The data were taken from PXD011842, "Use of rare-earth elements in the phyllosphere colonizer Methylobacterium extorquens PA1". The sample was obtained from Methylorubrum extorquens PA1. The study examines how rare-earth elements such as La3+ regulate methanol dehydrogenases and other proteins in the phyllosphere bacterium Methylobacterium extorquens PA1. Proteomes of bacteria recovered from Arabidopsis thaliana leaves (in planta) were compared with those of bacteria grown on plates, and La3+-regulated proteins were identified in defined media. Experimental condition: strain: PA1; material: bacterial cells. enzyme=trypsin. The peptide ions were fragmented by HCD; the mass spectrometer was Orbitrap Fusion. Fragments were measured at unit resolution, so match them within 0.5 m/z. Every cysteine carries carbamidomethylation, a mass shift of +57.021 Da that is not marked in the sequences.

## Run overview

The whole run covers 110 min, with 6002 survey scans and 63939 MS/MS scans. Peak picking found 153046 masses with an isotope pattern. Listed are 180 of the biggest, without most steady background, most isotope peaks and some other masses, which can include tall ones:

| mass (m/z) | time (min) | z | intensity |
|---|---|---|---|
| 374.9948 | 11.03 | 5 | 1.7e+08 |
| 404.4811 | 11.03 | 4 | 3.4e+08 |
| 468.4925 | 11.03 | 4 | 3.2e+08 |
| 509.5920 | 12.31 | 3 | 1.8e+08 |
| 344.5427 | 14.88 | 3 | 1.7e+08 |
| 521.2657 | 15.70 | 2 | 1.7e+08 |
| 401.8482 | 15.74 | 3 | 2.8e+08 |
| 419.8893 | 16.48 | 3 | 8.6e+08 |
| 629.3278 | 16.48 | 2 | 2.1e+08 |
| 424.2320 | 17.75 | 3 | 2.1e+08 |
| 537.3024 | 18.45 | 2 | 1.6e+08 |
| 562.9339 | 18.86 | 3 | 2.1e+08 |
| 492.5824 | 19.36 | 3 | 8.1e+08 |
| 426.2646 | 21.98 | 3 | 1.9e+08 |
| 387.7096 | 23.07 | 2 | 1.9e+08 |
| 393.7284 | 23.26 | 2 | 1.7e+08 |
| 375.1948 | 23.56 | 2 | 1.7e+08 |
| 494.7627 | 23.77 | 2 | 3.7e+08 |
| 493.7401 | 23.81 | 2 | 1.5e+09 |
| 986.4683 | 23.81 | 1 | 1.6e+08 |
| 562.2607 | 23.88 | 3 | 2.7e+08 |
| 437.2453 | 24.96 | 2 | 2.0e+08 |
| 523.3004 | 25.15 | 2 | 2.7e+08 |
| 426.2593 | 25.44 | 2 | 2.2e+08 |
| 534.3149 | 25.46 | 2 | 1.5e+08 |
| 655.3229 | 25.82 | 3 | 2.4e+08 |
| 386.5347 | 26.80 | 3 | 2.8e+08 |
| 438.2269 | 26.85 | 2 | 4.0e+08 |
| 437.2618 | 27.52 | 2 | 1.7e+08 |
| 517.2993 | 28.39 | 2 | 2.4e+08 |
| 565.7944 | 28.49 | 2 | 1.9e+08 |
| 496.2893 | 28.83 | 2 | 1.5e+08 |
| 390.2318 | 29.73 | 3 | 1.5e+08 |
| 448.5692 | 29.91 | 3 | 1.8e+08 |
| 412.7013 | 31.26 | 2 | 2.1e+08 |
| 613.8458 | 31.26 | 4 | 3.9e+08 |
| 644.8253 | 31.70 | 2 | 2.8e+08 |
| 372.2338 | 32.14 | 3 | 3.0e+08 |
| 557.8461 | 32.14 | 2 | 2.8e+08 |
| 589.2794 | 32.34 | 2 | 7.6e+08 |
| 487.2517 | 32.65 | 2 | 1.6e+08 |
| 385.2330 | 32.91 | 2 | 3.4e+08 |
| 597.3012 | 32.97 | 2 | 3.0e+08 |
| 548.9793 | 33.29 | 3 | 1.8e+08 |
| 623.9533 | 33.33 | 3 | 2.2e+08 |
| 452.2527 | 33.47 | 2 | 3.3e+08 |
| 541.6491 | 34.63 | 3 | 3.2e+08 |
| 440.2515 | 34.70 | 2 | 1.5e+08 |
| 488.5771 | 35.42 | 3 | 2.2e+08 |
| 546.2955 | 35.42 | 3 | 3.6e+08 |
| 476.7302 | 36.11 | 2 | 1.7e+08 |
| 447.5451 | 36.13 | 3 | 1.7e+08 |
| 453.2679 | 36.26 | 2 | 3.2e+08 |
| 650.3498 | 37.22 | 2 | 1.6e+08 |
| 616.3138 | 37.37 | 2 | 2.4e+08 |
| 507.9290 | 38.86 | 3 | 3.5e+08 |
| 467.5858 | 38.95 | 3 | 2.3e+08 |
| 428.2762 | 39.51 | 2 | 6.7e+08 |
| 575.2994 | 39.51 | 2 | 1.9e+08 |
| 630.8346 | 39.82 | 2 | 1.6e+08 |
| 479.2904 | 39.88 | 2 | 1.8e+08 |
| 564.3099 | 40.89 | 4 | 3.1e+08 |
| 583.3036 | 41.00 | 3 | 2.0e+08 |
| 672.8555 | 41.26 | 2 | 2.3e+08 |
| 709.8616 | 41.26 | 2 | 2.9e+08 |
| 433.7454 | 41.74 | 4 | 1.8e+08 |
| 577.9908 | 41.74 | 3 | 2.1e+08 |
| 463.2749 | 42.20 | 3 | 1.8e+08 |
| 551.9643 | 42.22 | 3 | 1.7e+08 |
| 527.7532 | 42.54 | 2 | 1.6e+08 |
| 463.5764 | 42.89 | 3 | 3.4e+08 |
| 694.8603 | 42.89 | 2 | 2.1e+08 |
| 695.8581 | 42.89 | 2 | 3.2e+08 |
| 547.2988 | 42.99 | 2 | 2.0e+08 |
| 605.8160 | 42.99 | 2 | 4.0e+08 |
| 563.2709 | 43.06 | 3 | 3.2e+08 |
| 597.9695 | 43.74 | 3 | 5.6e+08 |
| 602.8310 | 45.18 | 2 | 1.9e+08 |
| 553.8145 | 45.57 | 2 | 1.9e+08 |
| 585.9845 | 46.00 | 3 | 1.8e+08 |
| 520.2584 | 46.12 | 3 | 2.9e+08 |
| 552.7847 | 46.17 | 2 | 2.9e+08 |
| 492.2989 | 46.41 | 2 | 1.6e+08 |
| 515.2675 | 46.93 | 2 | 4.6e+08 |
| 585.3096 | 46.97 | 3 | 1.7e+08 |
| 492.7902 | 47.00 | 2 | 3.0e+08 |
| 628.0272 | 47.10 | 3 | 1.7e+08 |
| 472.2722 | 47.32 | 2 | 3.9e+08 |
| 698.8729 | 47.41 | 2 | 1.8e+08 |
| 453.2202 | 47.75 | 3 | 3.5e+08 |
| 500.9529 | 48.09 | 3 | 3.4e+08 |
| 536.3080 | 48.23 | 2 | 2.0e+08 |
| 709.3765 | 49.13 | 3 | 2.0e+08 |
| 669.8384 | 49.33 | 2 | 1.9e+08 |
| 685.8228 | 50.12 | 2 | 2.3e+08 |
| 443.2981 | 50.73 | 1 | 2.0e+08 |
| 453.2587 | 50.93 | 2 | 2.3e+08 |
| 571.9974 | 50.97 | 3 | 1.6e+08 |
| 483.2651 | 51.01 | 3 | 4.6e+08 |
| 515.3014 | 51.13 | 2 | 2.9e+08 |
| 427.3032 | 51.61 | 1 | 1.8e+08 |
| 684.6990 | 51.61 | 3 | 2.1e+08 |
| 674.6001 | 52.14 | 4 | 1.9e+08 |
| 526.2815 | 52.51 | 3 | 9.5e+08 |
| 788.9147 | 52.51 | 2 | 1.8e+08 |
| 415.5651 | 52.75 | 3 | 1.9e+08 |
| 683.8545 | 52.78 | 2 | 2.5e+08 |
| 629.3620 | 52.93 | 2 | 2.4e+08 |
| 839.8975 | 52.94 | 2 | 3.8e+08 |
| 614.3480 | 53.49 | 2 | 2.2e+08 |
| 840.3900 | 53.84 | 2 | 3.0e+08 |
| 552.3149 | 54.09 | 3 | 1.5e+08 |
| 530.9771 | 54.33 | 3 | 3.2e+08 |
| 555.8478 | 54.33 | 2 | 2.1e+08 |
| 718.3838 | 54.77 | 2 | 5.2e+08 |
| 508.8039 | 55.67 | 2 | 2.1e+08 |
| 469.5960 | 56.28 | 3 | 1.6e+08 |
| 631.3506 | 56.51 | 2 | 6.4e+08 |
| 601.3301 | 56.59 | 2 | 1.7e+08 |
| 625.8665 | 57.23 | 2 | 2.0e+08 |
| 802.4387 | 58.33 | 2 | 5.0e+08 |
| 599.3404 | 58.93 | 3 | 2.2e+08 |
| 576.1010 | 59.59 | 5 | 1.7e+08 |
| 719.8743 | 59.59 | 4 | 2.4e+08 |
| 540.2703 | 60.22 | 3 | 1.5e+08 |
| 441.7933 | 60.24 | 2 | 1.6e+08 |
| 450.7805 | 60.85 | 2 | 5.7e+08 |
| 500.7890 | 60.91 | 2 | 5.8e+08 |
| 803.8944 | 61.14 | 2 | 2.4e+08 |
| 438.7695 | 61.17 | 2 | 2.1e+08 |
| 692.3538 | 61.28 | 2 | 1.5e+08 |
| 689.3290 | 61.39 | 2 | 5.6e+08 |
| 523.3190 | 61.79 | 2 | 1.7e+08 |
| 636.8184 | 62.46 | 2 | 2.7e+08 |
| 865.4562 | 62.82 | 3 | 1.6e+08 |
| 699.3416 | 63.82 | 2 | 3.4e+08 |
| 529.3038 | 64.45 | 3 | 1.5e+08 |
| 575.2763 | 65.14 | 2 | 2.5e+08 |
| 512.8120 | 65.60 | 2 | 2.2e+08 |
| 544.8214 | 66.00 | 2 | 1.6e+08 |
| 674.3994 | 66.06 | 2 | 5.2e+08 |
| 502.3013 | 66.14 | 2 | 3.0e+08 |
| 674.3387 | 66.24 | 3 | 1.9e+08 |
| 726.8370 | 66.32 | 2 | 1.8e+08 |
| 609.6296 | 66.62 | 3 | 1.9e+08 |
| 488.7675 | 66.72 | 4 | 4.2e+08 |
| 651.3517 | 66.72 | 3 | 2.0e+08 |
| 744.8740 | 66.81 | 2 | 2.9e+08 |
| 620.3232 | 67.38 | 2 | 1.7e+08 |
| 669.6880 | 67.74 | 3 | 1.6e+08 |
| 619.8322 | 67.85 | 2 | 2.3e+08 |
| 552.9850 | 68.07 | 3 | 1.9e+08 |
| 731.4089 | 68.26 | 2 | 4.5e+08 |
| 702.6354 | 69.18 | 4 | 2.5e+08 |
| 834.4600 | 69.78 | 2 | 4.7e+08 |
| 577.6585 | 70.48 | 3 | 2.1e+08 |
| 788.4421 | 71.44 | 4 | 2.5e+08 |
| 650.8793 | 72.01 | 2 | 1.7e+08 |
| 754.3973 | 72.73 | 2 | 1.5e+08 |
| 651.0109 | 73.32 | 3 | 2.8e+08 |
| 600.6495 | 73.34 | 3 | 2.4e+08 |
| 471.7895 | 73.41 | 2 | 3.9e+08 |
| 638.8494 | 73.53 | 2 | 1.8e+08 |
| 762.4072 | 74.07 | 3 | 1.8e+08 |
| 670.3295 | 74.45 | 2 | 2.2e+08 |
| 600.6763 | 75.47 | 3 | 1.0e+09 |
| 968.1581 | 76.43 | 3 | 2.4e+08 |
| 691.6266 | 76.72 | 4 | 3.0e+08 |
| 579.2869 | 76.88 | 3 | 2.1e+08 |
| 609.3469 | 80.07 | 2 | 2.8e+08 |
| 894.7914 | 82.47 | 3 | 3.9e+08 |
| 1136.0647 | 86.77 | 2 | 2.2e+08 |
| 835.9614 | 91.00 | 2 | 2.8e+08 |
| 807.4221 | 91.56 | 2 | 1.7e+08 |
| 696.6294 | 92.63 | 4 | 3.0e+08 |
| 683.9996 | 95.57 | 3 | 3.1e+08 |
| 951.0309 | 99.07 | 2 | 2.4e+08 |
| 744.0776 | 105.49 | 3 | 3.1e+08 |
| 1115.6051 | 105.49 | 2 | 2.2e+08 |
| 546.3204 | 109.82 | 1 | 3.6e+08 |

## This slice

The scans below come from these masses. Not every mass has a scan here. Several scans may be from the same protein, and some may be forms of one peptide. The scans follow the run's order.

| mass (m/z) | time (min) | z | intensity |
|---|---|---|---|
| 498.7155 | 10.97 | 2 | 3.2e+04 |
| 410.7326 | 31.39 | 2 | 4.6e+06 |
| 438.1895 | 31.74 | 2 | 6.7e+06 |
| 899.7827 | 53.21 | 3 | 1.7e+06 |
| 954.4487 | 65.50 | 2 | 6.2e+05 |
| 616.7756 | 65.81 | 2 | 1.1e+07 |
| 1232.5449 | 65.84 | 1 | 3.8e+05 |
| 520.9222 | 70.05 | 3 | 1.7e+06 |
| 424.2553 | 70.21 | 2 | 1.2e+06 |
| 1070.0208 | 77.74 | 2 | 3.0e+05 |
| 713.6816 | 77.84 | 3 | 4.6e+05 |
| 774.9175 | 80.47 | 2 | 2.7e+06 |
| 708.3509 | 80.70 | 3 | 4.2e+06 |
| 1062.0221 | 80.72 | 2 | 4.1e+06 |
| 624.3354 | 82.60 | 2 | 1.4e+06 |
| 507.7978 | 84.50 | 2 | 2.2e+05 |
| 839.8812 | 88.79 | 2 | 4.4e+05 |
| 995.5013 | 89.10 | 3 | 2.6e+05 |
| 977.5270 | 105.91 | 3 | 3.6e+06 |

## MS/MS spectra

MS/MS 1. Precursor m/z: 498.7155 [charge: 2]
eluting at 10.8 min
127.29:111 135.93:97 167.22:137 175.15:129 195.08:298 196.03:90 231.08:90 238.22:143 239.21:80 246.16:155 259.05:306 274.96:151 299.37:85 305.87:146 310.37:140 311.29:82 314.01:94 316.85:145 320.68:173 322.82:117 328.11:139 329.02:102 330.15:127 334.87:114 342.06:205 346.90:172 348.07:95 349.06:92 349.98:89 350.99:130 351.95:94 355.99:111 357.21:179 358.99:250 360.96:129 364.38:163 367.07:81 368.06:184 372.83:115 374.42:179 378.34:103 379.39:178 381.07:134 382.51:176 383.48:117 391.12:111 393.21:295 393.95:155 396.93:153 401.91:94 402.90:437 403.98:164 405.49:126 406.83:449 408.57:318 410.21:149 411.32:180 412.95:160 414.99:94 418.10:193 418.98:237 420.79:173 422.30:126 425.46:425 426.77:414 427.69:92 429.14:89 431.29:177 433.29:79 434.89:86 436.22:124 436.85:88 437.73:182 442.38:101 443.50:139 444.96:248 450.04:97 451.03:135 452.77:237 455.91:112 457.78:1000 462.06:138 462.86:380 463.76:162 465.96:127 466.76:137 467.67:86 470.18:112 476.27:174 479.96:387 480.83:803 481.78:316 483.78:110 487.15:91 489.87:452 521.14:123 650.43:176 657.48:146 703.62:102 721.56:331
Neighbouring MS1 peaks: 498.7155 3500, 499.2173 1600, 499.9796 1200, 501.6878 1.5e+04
Proposed peptide: QM[+15.9949]AEM[+15.9949]QAR
Estimated probability: 99%
From: Polyhydroxyalkanoate synthesis repressor PhaR (phaR, A0A1S1P7K9, Methylorubrum extorquens)
Fragment matches: 175.15 = y(1); 246.16 = y(2); 521.14 = y(4); 650.43 = y(5); 721.56 = y(6); 476.27 = b(4); 259.05 = b(2)-NH3; 330.15 = b(3)-NH3; 489.87 = p-H2O++

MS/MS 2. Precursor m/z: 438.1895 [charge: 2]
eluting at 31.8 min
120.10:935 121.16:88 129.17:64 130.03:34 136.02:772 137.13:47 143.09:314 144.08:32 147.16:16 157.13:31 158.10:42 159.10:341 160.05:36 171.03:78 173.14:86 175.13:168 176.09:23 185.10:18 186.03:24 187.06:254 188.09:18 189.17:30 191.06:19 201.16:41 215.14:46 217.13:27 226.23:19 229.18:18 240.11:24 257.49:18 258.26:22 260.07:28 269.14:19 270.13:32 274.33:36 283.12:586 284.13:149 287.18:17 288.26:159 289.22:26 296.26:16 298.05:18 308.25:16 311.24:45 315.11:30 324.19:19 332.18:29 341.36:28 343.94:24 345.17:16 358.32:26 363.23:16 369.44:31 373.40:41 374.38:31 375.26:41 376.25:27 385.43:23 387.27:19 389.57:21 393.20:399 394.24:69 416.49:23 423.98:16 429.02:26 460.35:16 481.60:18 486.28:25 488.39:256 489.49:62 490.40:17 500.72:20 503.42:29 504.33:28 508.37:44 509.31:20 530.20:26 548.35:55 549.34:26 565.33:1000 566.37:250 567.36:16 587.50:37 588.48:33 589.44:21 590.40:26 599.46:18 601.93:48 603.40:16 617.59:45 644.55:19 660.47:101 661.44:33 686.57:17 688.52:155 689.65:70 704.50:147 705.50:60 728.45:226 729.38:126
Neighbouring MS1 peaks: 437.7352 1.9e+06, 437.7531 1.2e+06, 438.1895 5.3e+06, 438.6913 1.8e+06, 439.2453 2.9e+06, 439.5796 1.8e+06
Proposed peptide: FYGDSMR
Estimated probability: 75%
Also possible: anything else (25%)
From: Polyhydroxyalkanoate synthesis repressor PhaR (phaR, A0A1S1P7K9, Methylorubrum extorquens), if the peptide is right
Fragment matches: 175.13 = y(1); 393.20 = y(3); 565.33 = y(5); 728.45 = y(6); 311.24 = b(2); 288.26 = y(2)-H2O; 375.26 = y(3)-H2O; 283.12 = a(2) or y(5)++; 136.02 = Imm-Y; 394.24 = y(3) isotope; 566.37 = y(5) isotope; 729.38 = y(6) isotope

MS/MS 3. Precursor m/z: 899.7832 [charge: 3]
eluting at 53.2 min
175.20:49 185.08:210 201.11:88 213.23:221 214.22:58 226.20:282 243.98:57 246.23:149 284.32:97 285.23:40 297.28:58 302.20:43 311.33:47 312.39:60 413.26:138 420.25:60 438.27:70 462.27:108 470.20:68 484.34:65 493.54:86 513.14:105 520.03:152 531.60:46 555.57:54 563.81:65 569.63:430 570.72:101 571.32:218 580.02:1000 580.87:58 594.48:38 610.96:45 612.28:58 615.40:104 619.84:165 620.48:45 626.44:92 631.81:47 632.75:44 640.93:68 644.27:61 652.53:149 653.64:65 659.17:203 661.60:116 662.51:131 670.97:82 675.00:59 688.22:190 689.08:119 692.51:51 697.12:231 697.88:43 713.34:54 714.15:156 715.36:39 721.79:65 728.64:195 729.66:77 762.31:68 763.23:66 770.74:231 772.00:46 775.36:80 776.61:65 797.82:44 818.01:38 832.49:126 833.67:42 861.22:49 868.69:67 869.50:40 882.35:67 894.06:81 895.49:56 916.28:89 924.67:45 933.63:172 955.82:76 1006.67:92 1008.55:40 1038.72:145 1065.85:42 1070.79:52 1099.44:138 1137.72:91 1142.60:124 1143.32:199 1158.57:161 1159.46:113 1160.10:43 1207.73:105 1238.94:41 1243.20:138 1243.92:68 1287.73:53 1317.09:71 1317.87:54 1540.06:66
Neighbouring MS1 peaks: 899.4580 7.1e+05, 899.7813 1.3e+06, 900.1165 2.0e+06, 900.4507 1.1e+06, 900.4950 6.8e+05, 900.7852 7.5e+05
Proposed peptide: IRESELPVNVTTAEPQTGSPETDAR
Estimated probability: 99%
From: Transglutaminase family protein (KEC54_18775, A0AAX3WAT2, Methylorubrum extorquens)
Fragment matches: 175.20 = y(1); 246.23 = y(2); 462.27 = y(4); 688.22 = y(6); 775.36 = y(7); 832.49 = y(8); 1158.57 = y(11); 580.02 = y(11)++; 1287.73 = y(12); 615.40 = b(5); 728.64 = b(6); 413.26 = b(7)++; 1038.72 = b(9); 520.03 = b(9)++; 1137.72 = b(10); 569.63 = b(10)++; 1238.94 = b(11); 619.84 = b(11)++; 1540.06 = b(14); 770.74 = b(14)++; 661.60 = b(12)-H2O++; 697.12 = b(13)-H2O++; 933.63 = y(9) or b(17)++; 894.06 = p-H2O+++; 729.66 = b(6) isotope; 833.67 = y(8) isotope; 1159.46 = y(11) isotope

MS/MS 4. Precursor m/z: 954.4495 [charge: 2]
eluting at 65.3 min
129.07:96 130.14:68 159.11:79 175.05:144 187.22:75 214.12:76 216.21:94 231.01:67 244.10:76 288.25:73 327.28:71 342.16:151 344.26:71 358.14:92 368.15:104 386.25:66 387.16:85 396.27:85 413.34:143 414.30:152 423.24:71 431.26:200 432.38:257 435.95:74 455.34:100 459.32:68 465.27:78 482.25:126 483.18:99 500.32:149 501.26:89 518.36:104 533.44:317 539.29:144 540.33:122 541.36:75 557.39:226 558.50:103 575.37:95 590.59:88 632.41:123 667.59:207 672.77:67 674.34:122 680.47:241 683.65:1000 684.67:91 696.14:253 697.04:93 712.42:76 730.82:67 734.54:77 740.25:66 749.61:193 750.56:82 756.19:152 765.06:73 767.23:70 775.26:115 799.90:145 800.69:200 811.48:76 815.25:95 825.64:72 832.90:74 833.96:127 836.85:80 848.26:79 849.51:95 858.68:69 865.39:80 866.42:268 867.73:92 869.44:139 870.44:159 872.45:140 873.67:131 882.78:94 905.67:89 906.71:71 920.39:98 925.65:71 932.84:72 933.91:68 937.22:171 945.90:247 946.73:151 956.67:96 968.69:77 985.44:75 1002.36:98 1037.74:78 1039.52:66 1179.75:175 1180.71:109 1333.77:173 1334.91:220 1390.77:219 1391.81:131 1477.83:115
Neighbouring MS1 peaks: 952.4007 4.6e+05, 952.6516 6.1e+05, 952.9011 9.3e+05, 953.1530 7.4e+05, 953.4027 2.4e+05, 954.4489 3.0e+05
Proposed peptide: SGSQASGPGPSEWFTGTVR
Estimated probability: 99%
From: Cupin domain-containing protein (KEC54_07765, A0AAX3WL89, Methylorubrum extorquens)
Fragment matches: 432.38 = y(4); 533.44 = y(5); 680.47 = y(6); 866.42 = y(7); 1179.75 = y(10); 590.59 = y(10)++; 1333.77 = y(12); 667.59 = y(12)++; 1390.77 = y(13); 696.14 = y(13)++; 1477.83 = y(14); 775.26 = y(15)++; 882.78 = y(17)++; 431.26 = b(5); 518.36 = b(6); 575.37 = b(7); 849.51 = y(7)-NH3; 214.12 = b(3)-H2O; 342.16 = b(4)-H2O; 413.34 = b(5)-H2O; 500.32 = b(6)-H2O; 557.39 = b(7)-H2O; 712.42 = b(9)-NH3; 414.30 = b(5)-NH3 or y(4)-H2O; 159.11 = Imm-W; 558.50 = b(7)-H2O isotope; 1180.71 = y(10) isotope; 1391.81 = y(13) isotope

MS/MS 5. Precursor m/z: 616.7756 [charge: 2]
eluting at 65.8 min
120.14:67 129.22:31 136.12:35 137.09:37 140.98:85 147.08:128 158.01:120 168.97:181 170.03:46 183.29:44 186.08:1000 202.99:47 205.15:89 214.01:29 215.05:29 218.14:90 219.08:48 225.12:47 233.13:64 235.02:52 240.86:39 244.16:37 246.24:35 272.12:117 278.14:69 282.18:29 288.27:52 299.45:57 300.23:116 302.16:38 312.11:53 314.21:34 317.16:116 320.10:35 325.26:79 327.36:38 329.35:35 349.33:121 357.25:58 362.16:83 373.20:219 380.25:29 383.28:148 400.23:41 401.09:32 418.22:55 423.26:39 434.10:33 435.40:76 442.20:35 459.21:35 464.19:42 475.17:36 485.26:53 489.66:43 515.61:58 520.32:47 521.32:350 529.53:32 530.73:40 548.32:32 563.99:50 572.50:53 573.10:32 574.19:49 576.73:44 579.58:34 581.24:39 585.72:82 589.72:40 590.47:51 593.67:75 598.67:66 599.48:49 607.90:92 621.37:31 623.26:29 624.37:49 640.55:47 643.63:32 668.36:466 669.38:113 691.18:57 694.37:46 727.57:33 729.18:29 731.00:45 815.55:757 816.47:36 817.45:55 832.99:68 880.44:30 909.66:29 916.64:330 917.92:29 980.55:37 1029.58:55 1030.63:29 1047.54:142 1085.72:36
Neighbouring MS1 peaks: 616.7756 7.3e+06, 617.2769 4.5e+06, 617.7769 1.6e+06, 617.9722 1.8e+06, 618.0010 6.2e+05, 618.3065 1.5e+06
Proposed peptide: ANMTFFGDAMK
Estimated probability: 99%
From: Polyhydroxyalkanoate synthesis repressor PhaR (phaR, A0A1S1P7K9, Methylorubrum extorquens)
Fragment matches: 147.08 = y(1); 278.14 = y(2); 349.33 = y(3); 464.19 = y(4); 521.32 = y(5); 668.36 = y(6); 815.55 = y(7); 916.64 = y(8); 1047.54 = y(9); 186.08 = b(2); 317.16 = b(3); 418.22 = b(4); 1029.58 = y(9)-H2O; 168.97 = b(2)-NH3; 300.23 = b(3)-NH3; 400.23 = b(4)-H2O; 548.32 = b(5)-NH3; 694.37 = b(6)-H2O; 158.01 = a(2); 607.90 = p-H2O++; 120.14 = Imm-F; 669.38 = y(6) isotope; 816.47 = y(7) isotope

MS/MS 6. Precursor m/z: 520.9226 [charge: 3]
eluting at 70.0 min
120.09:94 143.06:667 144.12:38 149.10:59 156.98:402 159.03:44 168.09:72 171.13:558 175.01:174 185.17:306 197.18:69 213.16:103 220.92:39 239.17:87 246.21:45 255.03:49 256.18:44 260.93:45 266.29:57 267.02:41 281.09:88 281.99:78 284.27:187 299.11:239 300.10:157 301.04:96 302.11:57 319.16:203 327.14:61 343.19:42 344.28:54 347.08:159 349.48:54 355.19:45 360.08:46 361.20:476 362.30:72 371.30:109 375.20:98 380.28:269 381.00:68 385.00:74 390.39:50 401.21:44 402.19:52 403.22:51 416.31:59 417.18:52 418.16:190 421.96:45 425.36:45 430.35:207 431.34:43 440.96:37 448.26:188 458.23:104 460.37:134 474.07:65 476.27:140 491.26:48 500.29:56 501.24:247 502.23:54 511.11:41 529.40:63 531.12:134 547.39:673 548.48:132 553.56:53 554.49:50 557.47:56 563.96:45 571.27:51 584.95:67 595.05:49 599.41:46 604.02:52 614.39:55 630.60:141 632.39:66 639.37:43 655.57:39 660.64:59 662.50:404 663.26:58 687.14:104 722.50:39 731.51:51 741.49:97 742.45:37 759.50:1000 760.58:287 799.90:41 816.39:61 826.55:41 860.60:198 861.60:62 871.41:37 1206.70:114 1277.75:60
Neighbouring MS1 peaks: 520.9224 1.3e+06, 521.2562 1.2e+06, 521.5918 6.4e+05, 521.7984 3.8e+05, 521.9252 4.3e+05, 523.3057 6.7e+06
Proposed peptide: unassigned

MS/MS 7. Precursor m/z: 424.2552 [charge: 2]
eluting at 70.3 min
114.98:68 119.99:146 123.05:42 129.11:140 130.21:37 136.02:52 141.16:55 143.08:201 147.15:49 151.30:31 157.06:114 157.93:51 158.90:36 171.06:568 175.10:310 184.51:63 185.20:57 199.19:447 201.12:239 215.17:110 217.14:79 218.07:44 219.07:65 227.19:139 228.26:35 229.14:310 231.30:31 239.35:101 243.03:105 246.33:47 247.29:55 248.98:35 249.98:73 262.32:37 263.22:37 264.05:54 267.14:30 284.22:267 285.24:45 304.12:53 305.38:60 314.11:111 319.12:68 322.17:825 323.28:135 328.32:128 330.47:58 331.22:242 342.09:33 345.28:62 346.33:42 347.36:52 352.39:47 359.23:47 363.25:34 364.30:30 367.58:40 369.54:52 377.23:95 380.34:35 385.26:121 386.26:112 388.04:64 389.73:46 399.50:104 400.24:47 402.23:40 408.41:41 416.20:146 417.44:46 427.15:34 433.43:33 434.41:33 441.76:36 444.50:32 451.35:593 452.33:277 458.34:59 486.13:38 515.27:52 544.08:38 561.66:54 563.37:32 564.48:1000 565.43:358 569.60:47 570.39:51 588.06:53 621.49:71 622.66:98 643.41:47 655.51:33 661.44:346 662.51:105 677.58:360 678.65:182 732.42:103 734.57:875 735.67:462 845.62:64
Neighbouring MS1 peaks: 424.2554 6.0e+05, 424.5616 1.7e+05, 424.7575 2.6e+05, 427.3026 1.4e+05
Proposed peptide: LGLLEFR
Estimated probability: 99%
From: Transglutaminase family protein (KEC54_18775, A0AAX3WAT2, Methylorubrum extorquens)
Fragment matches: 175.10 = y(1); 322.17 = y(2); 451.35 = y(3); 564.48 = y(4); 677.58 = y(5); 734.57 = y(6); 171.06 = b(2); 284.22 = b(3); 157.06 = y(1)-H2O; 655.51 = b(6)-H2O; 143.08 = a(2); 119.99 = Imm-F; 565.43 = y(4) isotope; 678.65 = y(5) isotope; 735.67 = y(6) isotope

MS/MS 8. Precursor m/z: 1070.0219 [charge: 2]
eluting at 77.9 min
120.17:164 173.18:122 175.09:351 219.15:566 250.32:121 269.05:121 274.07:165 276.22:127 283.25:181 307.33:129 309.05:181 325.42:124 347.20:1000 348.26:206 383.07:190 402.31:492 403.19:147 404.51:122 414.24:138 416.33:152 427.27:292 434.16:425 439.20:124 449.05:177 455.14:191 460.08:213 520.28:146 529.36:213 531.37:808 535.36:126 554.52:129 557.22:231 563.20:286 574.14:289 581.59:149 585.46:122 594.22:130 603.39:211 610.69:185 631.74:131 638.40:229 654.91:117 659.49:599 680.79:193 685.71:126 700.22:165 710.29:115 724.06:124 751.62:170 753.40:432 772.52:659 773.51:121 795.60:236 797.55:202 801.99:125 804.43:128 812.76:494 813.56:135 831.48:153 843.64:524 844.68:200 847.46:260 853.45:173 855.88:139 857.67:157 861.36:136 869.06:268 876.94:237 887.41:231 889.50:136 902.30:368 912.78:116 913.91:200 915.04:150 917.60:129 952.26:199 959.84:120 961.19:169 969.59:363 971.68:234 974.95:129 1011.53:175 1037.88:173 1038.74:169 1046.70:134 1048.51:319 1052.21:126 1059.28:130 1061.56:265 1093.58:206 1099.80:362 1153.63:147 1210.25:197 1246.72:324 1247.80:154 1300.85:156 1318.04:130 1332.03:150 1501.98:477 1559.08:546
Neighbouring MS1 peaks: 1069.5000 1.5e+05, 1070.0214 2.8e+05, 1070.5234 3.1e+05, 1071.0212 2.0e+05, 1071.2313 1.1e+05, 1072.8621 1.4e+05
Proposed peptide: M[+15.9949]AQSFGPSAFQQALQEQVR
Estimated probability: 99%
From: Polyhydroxyalkanoate synthesis repressor PhaR (phaR, A0A1S1P7K9, Methylorubrum extorquens)
Fragment matches: 175.09 = y(1); 274.07 = y(2); 402.31 = y(3); 531.37 = y(4); 659.49 = y(5); 772.52 = y(6); 843.64 = y(7); 971.68 = y(8); 1099.80 = y(9); 1246.72 = y(10); 1501.98 = y(13); 751.62 = y(13)++; 1559.08 = y(14); 961.19 = y(17)++; 219.15 = b(2); 347.20 = b(3); 434.16 = b(4); 638.40 = b(6); 416.33 = b(4)-H2O; 563.20 = b(5)-H2O; 804.43 = b(8)-H2O; 403.19 = y(3) isotope; 773.51 = y(6) isotope; 844.68 = y(7) isotope; 1247.80 = y(10) isotope

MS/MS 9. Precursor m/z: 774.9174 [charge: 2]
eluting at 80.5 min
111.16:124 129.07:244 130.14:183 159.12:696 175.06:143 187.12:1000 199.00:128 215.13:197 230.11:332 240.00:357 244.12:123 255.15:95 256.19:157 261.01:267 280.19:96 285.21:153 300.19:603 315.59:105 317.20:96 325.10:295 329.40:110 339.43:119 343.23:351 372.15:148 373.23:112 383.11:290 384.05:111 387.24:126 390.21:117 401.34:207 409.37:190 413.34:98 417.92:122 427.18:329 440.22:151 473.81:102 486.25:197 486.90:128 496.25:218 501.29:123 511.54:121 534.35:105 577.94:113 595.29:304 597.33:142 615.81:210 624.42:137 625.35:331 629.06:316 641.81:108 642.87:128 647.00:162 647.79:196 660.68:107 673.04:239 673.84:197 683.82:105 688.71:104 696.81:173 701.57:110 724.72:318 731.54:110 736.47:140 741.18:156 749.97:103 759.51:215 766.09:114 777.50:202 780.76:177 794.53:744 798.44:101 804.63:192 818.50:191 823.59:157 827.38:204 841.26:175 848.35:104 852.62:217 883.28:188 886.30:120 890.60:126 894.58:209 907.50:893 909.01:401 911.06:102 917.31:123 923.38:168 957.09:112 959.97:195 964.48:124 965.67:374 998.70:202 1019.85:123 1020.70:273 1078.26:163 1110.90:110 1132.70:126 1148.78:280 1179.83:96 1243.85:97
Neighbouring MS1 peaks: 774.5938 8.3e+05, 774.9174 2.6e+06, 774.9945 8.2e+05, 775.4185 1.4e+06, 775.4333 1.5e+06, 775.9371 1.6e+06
Proposed peptide: SVLTQIIFEQENK
Estimated probability: 99%
From: Polyhydroxyalkanoate synthesis repressor PhaR (phaR, A0A1S1P7K9, Methylorubrum extorquens)
Fragment matches: 261.01 = y(2); 390.21 = y(3); 794.53 = y(6); 907.50 = y(7); 1020.70 = y(8); 1148.78 = y(9); 625.35 = y(10)++; 731.54 = y(12)++; 187.12 = b(2); 300.19 = b(3); 401.34 = b(4); 129.07 = y(1)-H2O; 624.42 = b(6)-H2O; 159.12 = a(2); 501.29 = a(5) or y(4)-NH3; 766.09 = p-H2O++

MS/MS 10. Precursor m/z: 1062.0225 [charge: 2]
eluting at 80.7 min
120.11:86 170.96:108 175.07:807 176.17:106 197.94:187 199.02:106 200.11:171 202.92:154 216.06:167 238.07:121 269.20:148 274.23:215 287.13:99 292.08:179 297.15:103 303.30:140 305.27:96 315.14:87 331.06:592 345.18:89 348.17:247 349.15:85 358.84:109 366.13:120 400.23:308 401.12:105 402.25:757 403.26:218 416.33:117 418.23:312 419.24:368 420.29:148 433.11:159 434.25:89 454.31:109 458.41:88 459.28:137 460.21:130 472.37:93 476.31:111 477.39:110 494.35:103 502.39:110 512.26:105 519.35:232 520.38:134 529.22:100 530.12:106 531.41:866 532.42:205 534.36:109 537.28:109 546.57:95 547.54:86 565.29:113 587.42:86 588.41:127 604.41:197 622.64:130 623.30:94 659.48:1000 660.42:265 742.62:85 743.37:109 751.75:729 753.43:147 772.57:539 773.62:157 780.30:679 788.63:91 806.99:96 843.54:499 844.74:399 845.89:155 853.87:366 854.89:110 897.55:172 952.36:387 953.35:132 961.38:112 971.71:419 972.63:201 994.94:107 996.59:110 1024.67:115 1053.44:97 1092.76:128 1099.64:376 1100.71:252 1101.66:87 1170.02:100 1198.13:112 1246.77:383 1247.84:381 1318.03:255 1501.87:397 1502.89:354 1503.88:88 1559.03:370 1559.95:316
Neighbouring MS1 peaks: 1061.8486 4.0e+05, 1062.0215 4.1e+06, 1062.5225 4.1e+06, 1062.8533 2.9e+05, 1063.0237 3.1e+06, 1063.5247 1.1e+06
Compared with scan 8, this peptide measures about 16.00 Da lighter. The peaks in common include that scan's y(6), y(7), y(8), y(9), y(10), y(13), y(13)++ and y(14). Shifted by that mass: that scan's b(4) to 418.23.
Proposed peptide: MAQSFGPSAFQQALQEQVR
Estimated probability: 99%
From: Polyhydroxyalkanoate synthesis repressor PhaR (phaR, A0A1S1P7K9, Methylorubrum extorquens)
Fragment matches: 274.23 = y(2); 402.25 = y(3); 531.41 = y(4); 659.48 = y(5); 772.57 = y(6); 843.54 = y(7); 971.71 = y(8); 1099.64 = y(9); 1246.77 = y(10); 1501.87 = y(13); 751.75 = y(13)++; 1559.03 = y(14); 780.30 = y(14)++; 853.87 = y(15)++; 418.23 = b(4); 565.29 = b(5); 1024.67 = b(10); 400.23 = b(4)-H2O; 604.41 = b(6)-H2O; 303.30 = a(3); 537.28 = a(5); 175.07 = y(1) or a(2); 996.59 = y(18)++ or a(10); 120.11 = Imm-F; 401.12 = b(4)-H2O isotope; 403.26 = y(3) isotope; 532.42 = y(4) isotope; 660.42 = y(5) isotope; 773.62 = y(6) isotope; 972.63 = y(8) isotope; 1100.71 = y(9) isotope; 1502.89 = y(13) isotope; 1559.95 = y(14) isotope

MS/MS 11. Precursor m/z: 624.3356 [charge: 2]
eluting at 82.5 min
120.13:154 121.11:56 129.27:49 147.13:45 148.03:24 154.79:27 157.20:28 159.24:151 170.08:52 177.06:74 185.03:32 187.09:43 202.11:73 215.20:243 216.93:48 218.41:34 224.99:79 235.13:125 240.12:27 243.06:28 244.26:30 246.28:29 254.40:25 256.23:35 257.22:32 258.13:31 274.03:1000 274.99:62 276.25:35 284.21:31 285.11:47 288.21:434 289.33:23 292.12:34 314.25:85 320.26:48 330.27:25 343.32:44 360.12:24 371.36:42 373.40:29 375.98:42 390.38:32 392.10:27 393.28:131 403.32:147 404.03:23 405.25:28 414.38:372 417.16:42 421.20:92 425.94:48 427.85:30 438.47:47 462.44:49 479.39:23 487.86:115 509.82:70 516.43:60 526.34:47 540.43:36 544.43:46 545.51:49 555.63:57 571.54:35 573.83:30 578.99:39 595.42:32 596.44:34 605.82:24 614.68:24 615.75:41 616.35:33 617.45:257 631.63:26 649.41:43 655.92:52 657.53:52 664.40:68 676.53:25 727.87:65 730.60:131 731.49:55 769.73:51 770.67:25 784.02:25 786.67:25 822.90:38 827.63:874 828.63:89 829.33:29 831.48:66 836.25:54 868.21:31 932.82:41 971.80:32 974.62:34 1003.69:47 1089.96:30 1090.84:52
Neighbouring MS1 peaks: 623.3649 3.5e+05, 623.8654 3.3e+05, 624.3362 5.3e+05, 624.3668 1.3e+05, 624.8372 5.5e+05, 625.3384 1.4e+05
Proposed peptide: TGDFPLTLDLR
Estimated probability: 99%
From: Transglutaminase family protein (KEC54_18775, A0AAX3WAT2, Methylorubrum extorquens)
Fragment matches: 288.21 = y(2); 403.32 = y(3); 516.43 = y(4); 617.45 = y(5); 730.60 = y(6); 827.63 = y(7); 414.38 = y(7)++; 974.62 = y(8); 487.86 = y(8)++; 159.24 = b(2); 274.03 = b(3); 421.20 = b(4); 157.20 = y(1)-H2O; 256.23 = b(3)-H2O; 246.28 = a(3); 393.28 = a(4); 120.13 = Imm-F; 731.49 = y(6) isotope; 828.63 = y(7) isotope

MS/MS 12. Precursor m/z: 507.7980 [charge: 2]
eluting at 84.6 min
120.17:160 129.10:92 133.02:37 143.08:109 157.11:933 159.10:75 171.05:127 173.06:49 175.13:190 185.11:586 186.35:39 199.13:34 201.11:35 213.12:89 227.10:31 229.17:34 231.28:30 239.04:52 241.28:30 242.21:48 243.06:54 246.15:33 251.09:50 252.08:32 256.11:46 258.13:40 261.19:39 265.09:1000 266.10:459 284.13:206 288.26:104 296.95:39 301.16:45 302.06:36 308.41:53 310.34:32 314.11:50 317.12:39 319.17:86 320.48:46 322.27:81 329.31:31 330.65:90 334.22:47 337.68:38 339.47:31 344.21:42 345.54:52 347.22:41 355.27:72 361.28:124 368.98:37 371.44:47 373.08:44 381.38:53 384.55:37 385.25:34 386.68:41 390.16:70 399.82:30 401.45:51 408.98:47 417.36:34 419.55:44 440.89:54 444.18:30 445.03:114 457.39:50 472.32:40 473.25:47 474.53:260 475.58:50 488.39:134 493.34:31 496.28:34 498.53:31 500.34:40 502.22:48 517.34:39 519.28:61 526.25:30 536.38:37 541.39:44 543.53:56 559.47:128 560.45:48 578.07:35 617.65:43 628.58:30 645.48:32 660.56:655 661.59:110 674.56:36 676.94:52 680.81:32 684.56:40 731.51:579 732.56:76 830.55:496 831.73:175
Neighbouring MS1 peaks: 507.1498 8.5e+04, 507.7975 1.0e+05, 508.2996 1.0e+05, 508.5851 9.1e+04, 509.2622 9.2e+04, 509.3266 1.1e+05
Proposed peptide: AIVAWLWR
Estimated probability: 99%
From: Transglutaminase family protein (KEC54_18775, A0AAX3WAT2, Methylorubrum extorquens)
Fragment matches: 175.13 = y(1); 361.28 = y(2); 474.53 = y(3); 660.56 = y(4); 330.65 = y(4)++; 731.51 = y(5); 830.55 = y(6); 185.11 = b(2); 284.13 = b(3); 355.27 = b(4); 541.39 = b(5); 157.11 = a(2) or y(1)-H2O; 159.10 = Imm-W; 475.58 = y(3) isotope; 661.59 = y(4) isotope; 732.56 = y(5) isotope; 831.73 = y(6) isotope

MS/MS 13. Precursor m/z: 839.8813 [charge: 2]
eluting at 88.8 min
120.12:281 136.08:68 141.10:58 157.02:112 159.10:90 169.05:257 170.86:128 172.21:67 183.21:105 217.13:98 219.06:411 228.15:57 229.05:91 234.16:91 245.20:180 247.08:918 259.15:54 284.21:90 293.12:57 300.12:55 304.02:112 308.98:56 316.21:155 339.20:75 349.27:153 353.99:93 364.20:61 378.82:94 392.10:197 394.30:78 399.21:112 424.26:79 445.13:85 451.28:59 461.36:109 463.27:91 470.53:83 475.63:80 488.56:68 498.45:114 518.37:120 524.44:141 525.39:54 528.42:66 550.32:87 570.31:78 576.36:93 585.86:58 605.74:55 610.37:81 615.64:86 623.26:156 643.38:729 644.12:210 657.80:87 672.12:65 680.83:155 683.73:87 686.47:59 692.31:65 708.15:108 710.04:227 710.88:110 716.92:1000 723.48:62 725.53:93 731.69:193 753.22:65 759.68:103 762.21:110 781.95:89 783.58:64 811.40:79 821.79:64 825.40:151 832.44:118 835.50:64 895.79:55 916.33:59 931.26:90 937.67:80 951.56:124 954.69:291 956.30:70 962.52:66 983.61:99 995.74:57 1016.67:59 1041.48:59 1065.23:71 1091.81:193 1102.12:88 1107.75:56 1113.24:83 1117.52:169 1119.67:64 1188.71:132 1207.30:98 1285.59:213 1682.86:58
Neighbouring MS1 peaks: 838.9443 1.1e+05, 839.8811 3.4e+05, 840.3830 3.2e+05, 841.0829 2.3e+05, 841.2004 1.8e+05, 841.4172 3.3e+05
Proposed peptide: FVFPAYEDADYWR
Estimated probability: 99%
From: Transglutaminase family protein (KEC54_18775, A0AAX3WAT2, Methylorubrum extorquens)
Fragment matches: 524.44 = y(3); 825.40 = y(6); 1117.52 = y(8); 1188.71 = y(9); 1285.59 = y(10); 643.38 = y(10)++; 716.92 = y(11)++; 247.08 = b(2); 394.30 = b(3); 725.53 = b(6); 157.02 = y(1)-H2O; 692.31 = y(5)-H2O; 229.05 = b(2)-H2O; 951.56 = b(8)-H2O; 219.06 = a(2); 463.27 = a(4); 136.08 = Imm-Y; 159.10 = Imm-W; 525.39 = y(3) isotope

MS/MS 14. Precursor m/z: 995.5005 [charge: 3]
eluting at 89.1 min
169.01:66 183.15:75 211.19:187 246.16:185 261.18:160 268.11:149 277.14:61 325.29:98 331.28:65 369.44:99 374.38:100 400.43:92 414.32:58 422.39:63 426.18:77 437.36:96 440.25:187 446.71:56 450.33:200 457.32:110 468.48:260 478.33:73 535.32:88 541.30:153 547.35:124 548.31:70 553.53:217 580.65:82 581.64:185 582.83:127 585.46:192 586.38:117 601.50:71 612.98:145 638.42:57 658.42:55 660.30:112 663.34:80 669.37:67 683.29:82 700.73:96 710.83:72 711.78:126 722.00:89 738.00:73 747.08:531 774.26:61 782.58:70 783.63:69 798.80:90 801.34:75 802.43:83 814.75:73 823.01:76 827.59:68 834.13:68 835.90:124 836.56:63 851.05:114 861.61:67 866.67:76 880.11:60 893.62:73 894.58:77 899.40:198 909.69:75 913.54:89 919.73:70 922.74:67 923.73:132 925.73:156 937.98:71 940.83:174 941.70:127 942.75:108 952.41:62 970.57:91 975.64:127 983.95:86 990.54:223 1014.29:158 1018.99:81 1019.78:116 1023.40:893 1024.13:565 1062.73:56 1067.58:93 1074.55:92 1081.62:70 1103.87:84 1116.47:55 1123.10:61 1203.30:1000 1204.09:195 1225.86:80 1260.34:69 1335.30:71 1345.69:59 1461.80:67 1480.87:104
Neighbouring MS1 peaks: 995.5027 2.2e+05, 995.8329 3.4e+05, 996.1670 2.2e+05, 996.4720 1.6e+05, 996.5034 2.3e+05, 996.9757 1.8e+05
Proposed peptide: LPLGSLPYVPPDSYPYYHPQDPLEAR
Estimated probability: 90%
From: a variant or close relative of Transglutaminase family protein (KEC54_18775, A0AAX3WAT2, Methylorubrum extorquens)
Fragment matches: 246.16 = y(2); 585.46 = y(5); 700.73 = y(6); 925.73 = y(8); 1062.73 = y(9); 1225.86 = y(10); 1023.40 = y(17)++; 802.43 = y(20)+++; 211.19 = b(2); 468.48 = b(5); 581.64 = b(6); 940.83 = b(9); 1014.29 = y(17)-H2O++; 922.74 = b(9)-H2O; 1019.78 = b(10)-H2O; 553.53 = a(6); 941.70 = b(9) isotope

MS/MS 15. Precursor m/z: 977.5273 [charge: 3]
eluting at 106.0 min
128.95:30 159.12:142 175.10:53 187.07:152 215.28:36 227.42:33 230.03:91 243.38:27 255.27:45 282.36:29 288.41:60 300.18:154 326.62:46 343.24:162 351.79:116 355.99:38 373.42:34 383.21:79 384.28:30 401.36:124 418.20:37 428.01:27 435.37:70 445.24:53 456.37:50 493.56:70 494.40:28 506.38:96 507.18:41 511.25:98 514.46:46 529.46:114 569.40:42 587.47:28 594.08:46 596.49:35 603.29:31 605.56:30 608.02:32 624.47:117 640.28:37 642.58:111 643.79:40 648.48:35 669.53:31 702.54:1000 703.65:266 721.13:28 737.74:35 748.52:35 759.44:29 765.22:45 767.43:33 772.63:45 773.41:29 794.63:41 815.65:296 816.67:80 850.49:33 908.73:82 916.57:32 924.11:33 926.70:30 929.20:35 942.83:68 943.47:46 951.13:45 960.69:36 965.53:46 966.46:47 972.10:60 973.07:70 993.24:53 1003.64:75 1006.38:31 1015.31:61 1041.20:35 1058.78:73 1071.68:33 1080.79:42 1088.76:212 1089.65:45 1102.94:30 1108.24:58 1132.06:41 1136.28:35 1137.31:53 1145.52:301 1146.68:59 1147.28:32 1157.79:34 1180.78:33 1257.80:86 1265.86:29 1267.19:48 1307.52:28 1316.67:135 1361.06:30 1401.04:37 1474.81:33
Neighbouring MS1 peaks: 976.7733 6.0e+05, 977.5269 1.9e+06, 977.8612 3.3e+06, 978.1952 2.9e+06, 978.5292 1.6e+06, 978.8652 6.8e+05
Compared with scan 9, the neutral mass is about 1381.74 Da heavier. Shared peaks include that scan's b(2), b(3) and b(4). Shifted by that mass, divided by the ion's charge: that scan's y(10)++ to 1316.67 (y(23)++ here).
Proposed peptide: SVLTQIIFEQENKAGDDNLLPVAFLR
Estimated probability: 99%
From: Polyhydroxyalkanoate synthesis repressor PhaR (phaR, A0A1S1P7K9, Methylorubrum extorquens)
Fragment matches: 288.41 = y(2); 435.37 = y(3); 506.38 = y(4); 605.56 = y(5); 702.54 = y(6); 351.79 = y(6)++; 815.65 = y(7); 1157.79 = y(10); 765.22 = y(14)++; 1015.31 = y(18)++; 1088.76 = y(19)++; 1145.52 = y(20)++; 1265.86 = y(22)++; 1316.67 = y(23)++; 187.07 = b(2); 300.18 = b(3); 401.36 = b(4); 529.46 = b(5); 642.58 = b(6); 1058.78 = b(19)++; 587.47 = y(5)-H2O; 624.47 = b(6)-H2O; 159.12 = a(2); 507.18 = y(4) isotope; 703.65 = y(6) isotope; 816.67 = y(7) isotope

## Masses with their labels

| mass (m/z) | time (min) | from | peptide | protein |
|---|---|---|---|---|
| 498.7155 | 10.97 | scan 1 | QM[+15.9949]AEM[+15.9949]QAR | phaR |
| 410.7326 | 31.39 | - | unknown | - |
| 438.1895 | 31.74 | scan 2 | FYGDSMR (uncertain) | phaR, if the peptide is right |
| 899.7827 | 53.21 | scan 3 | IRESELPVNVTTAEPQTGSPETDAR | Transglutaminase family protein (A0AAX3WAT2) |
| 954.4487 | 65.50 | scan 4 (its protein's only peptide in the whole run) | SGSQASGPGPSEWFTGTVR | Cupin domain-containing protein (A0AAX3WL89) (rests on one peptide) |
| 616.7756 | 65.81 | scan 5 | ANMTFFGDAMK | phaR |
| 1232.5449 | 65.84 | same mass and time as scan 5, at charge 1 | ANMTFFGDAMK | phaR |
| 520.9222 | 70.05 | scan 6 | unknown | - |
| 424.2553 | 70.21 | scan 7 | LGLLEFR | Transglutaminase family protein (A0AAX3WAT2) |
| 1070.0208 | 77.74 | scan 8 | M[+15.9949]AQSFGPSAFQQALQEQVR | phaR |
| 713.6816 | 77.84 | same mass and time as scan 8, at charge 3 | M[+15.9949]AQSFGPSAFQQALQEQVR | phaR |
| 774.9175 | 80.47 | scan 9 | SVLTQIIFEQENK | phaR |
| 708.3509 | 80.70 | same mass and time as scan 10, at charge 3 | MAQSFGPSAFQQALQEQVR | phaR |
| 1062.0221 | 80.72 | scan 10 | MAQSFGPSAFQQALQEQVR | phaR |
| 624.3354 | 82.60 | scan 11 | TGDFPLTLDLR | Transglutaminase family protein (A0AAX3WAT2) |
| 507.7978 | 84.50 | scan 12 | AIVAWLWR | Transglutaminase family protein (A0AAX3WAT2) |
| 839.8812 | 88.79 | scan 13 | FVFPAYEDADYWR | Transglutaminase family protein (A0AAX3WAT2) |
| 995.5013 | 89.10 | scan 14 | LPLGSLPYVPPDSYPYYHPQDPLEAR | a variant or close relative of Transglutaminase family protein (A0AAX3WAT2) |
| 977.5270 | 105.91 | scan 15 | SVLTQIIFEQENKAGDDNLLPVAFLR | phaR |

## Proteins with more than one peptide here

- Scans 1, 5, 8, 9, 10 and 15: 5 peptides of Polyhydroxyalkanoate synthesis repressor PhaR (phaR, A0A1S1P7K9, Methylorubrum extorquens). These scans cover residues 58-83, 119-148 and 189-196 of its 203 residues. Scan 2 may belong here too.
- Scans 3, 7, 11, 12, 13 and 14: 6 peptides of Transglutaminase family protein (KEC54_18775, A0AAX3WAT2, Methylorubrum extorquens) or of its close relatives.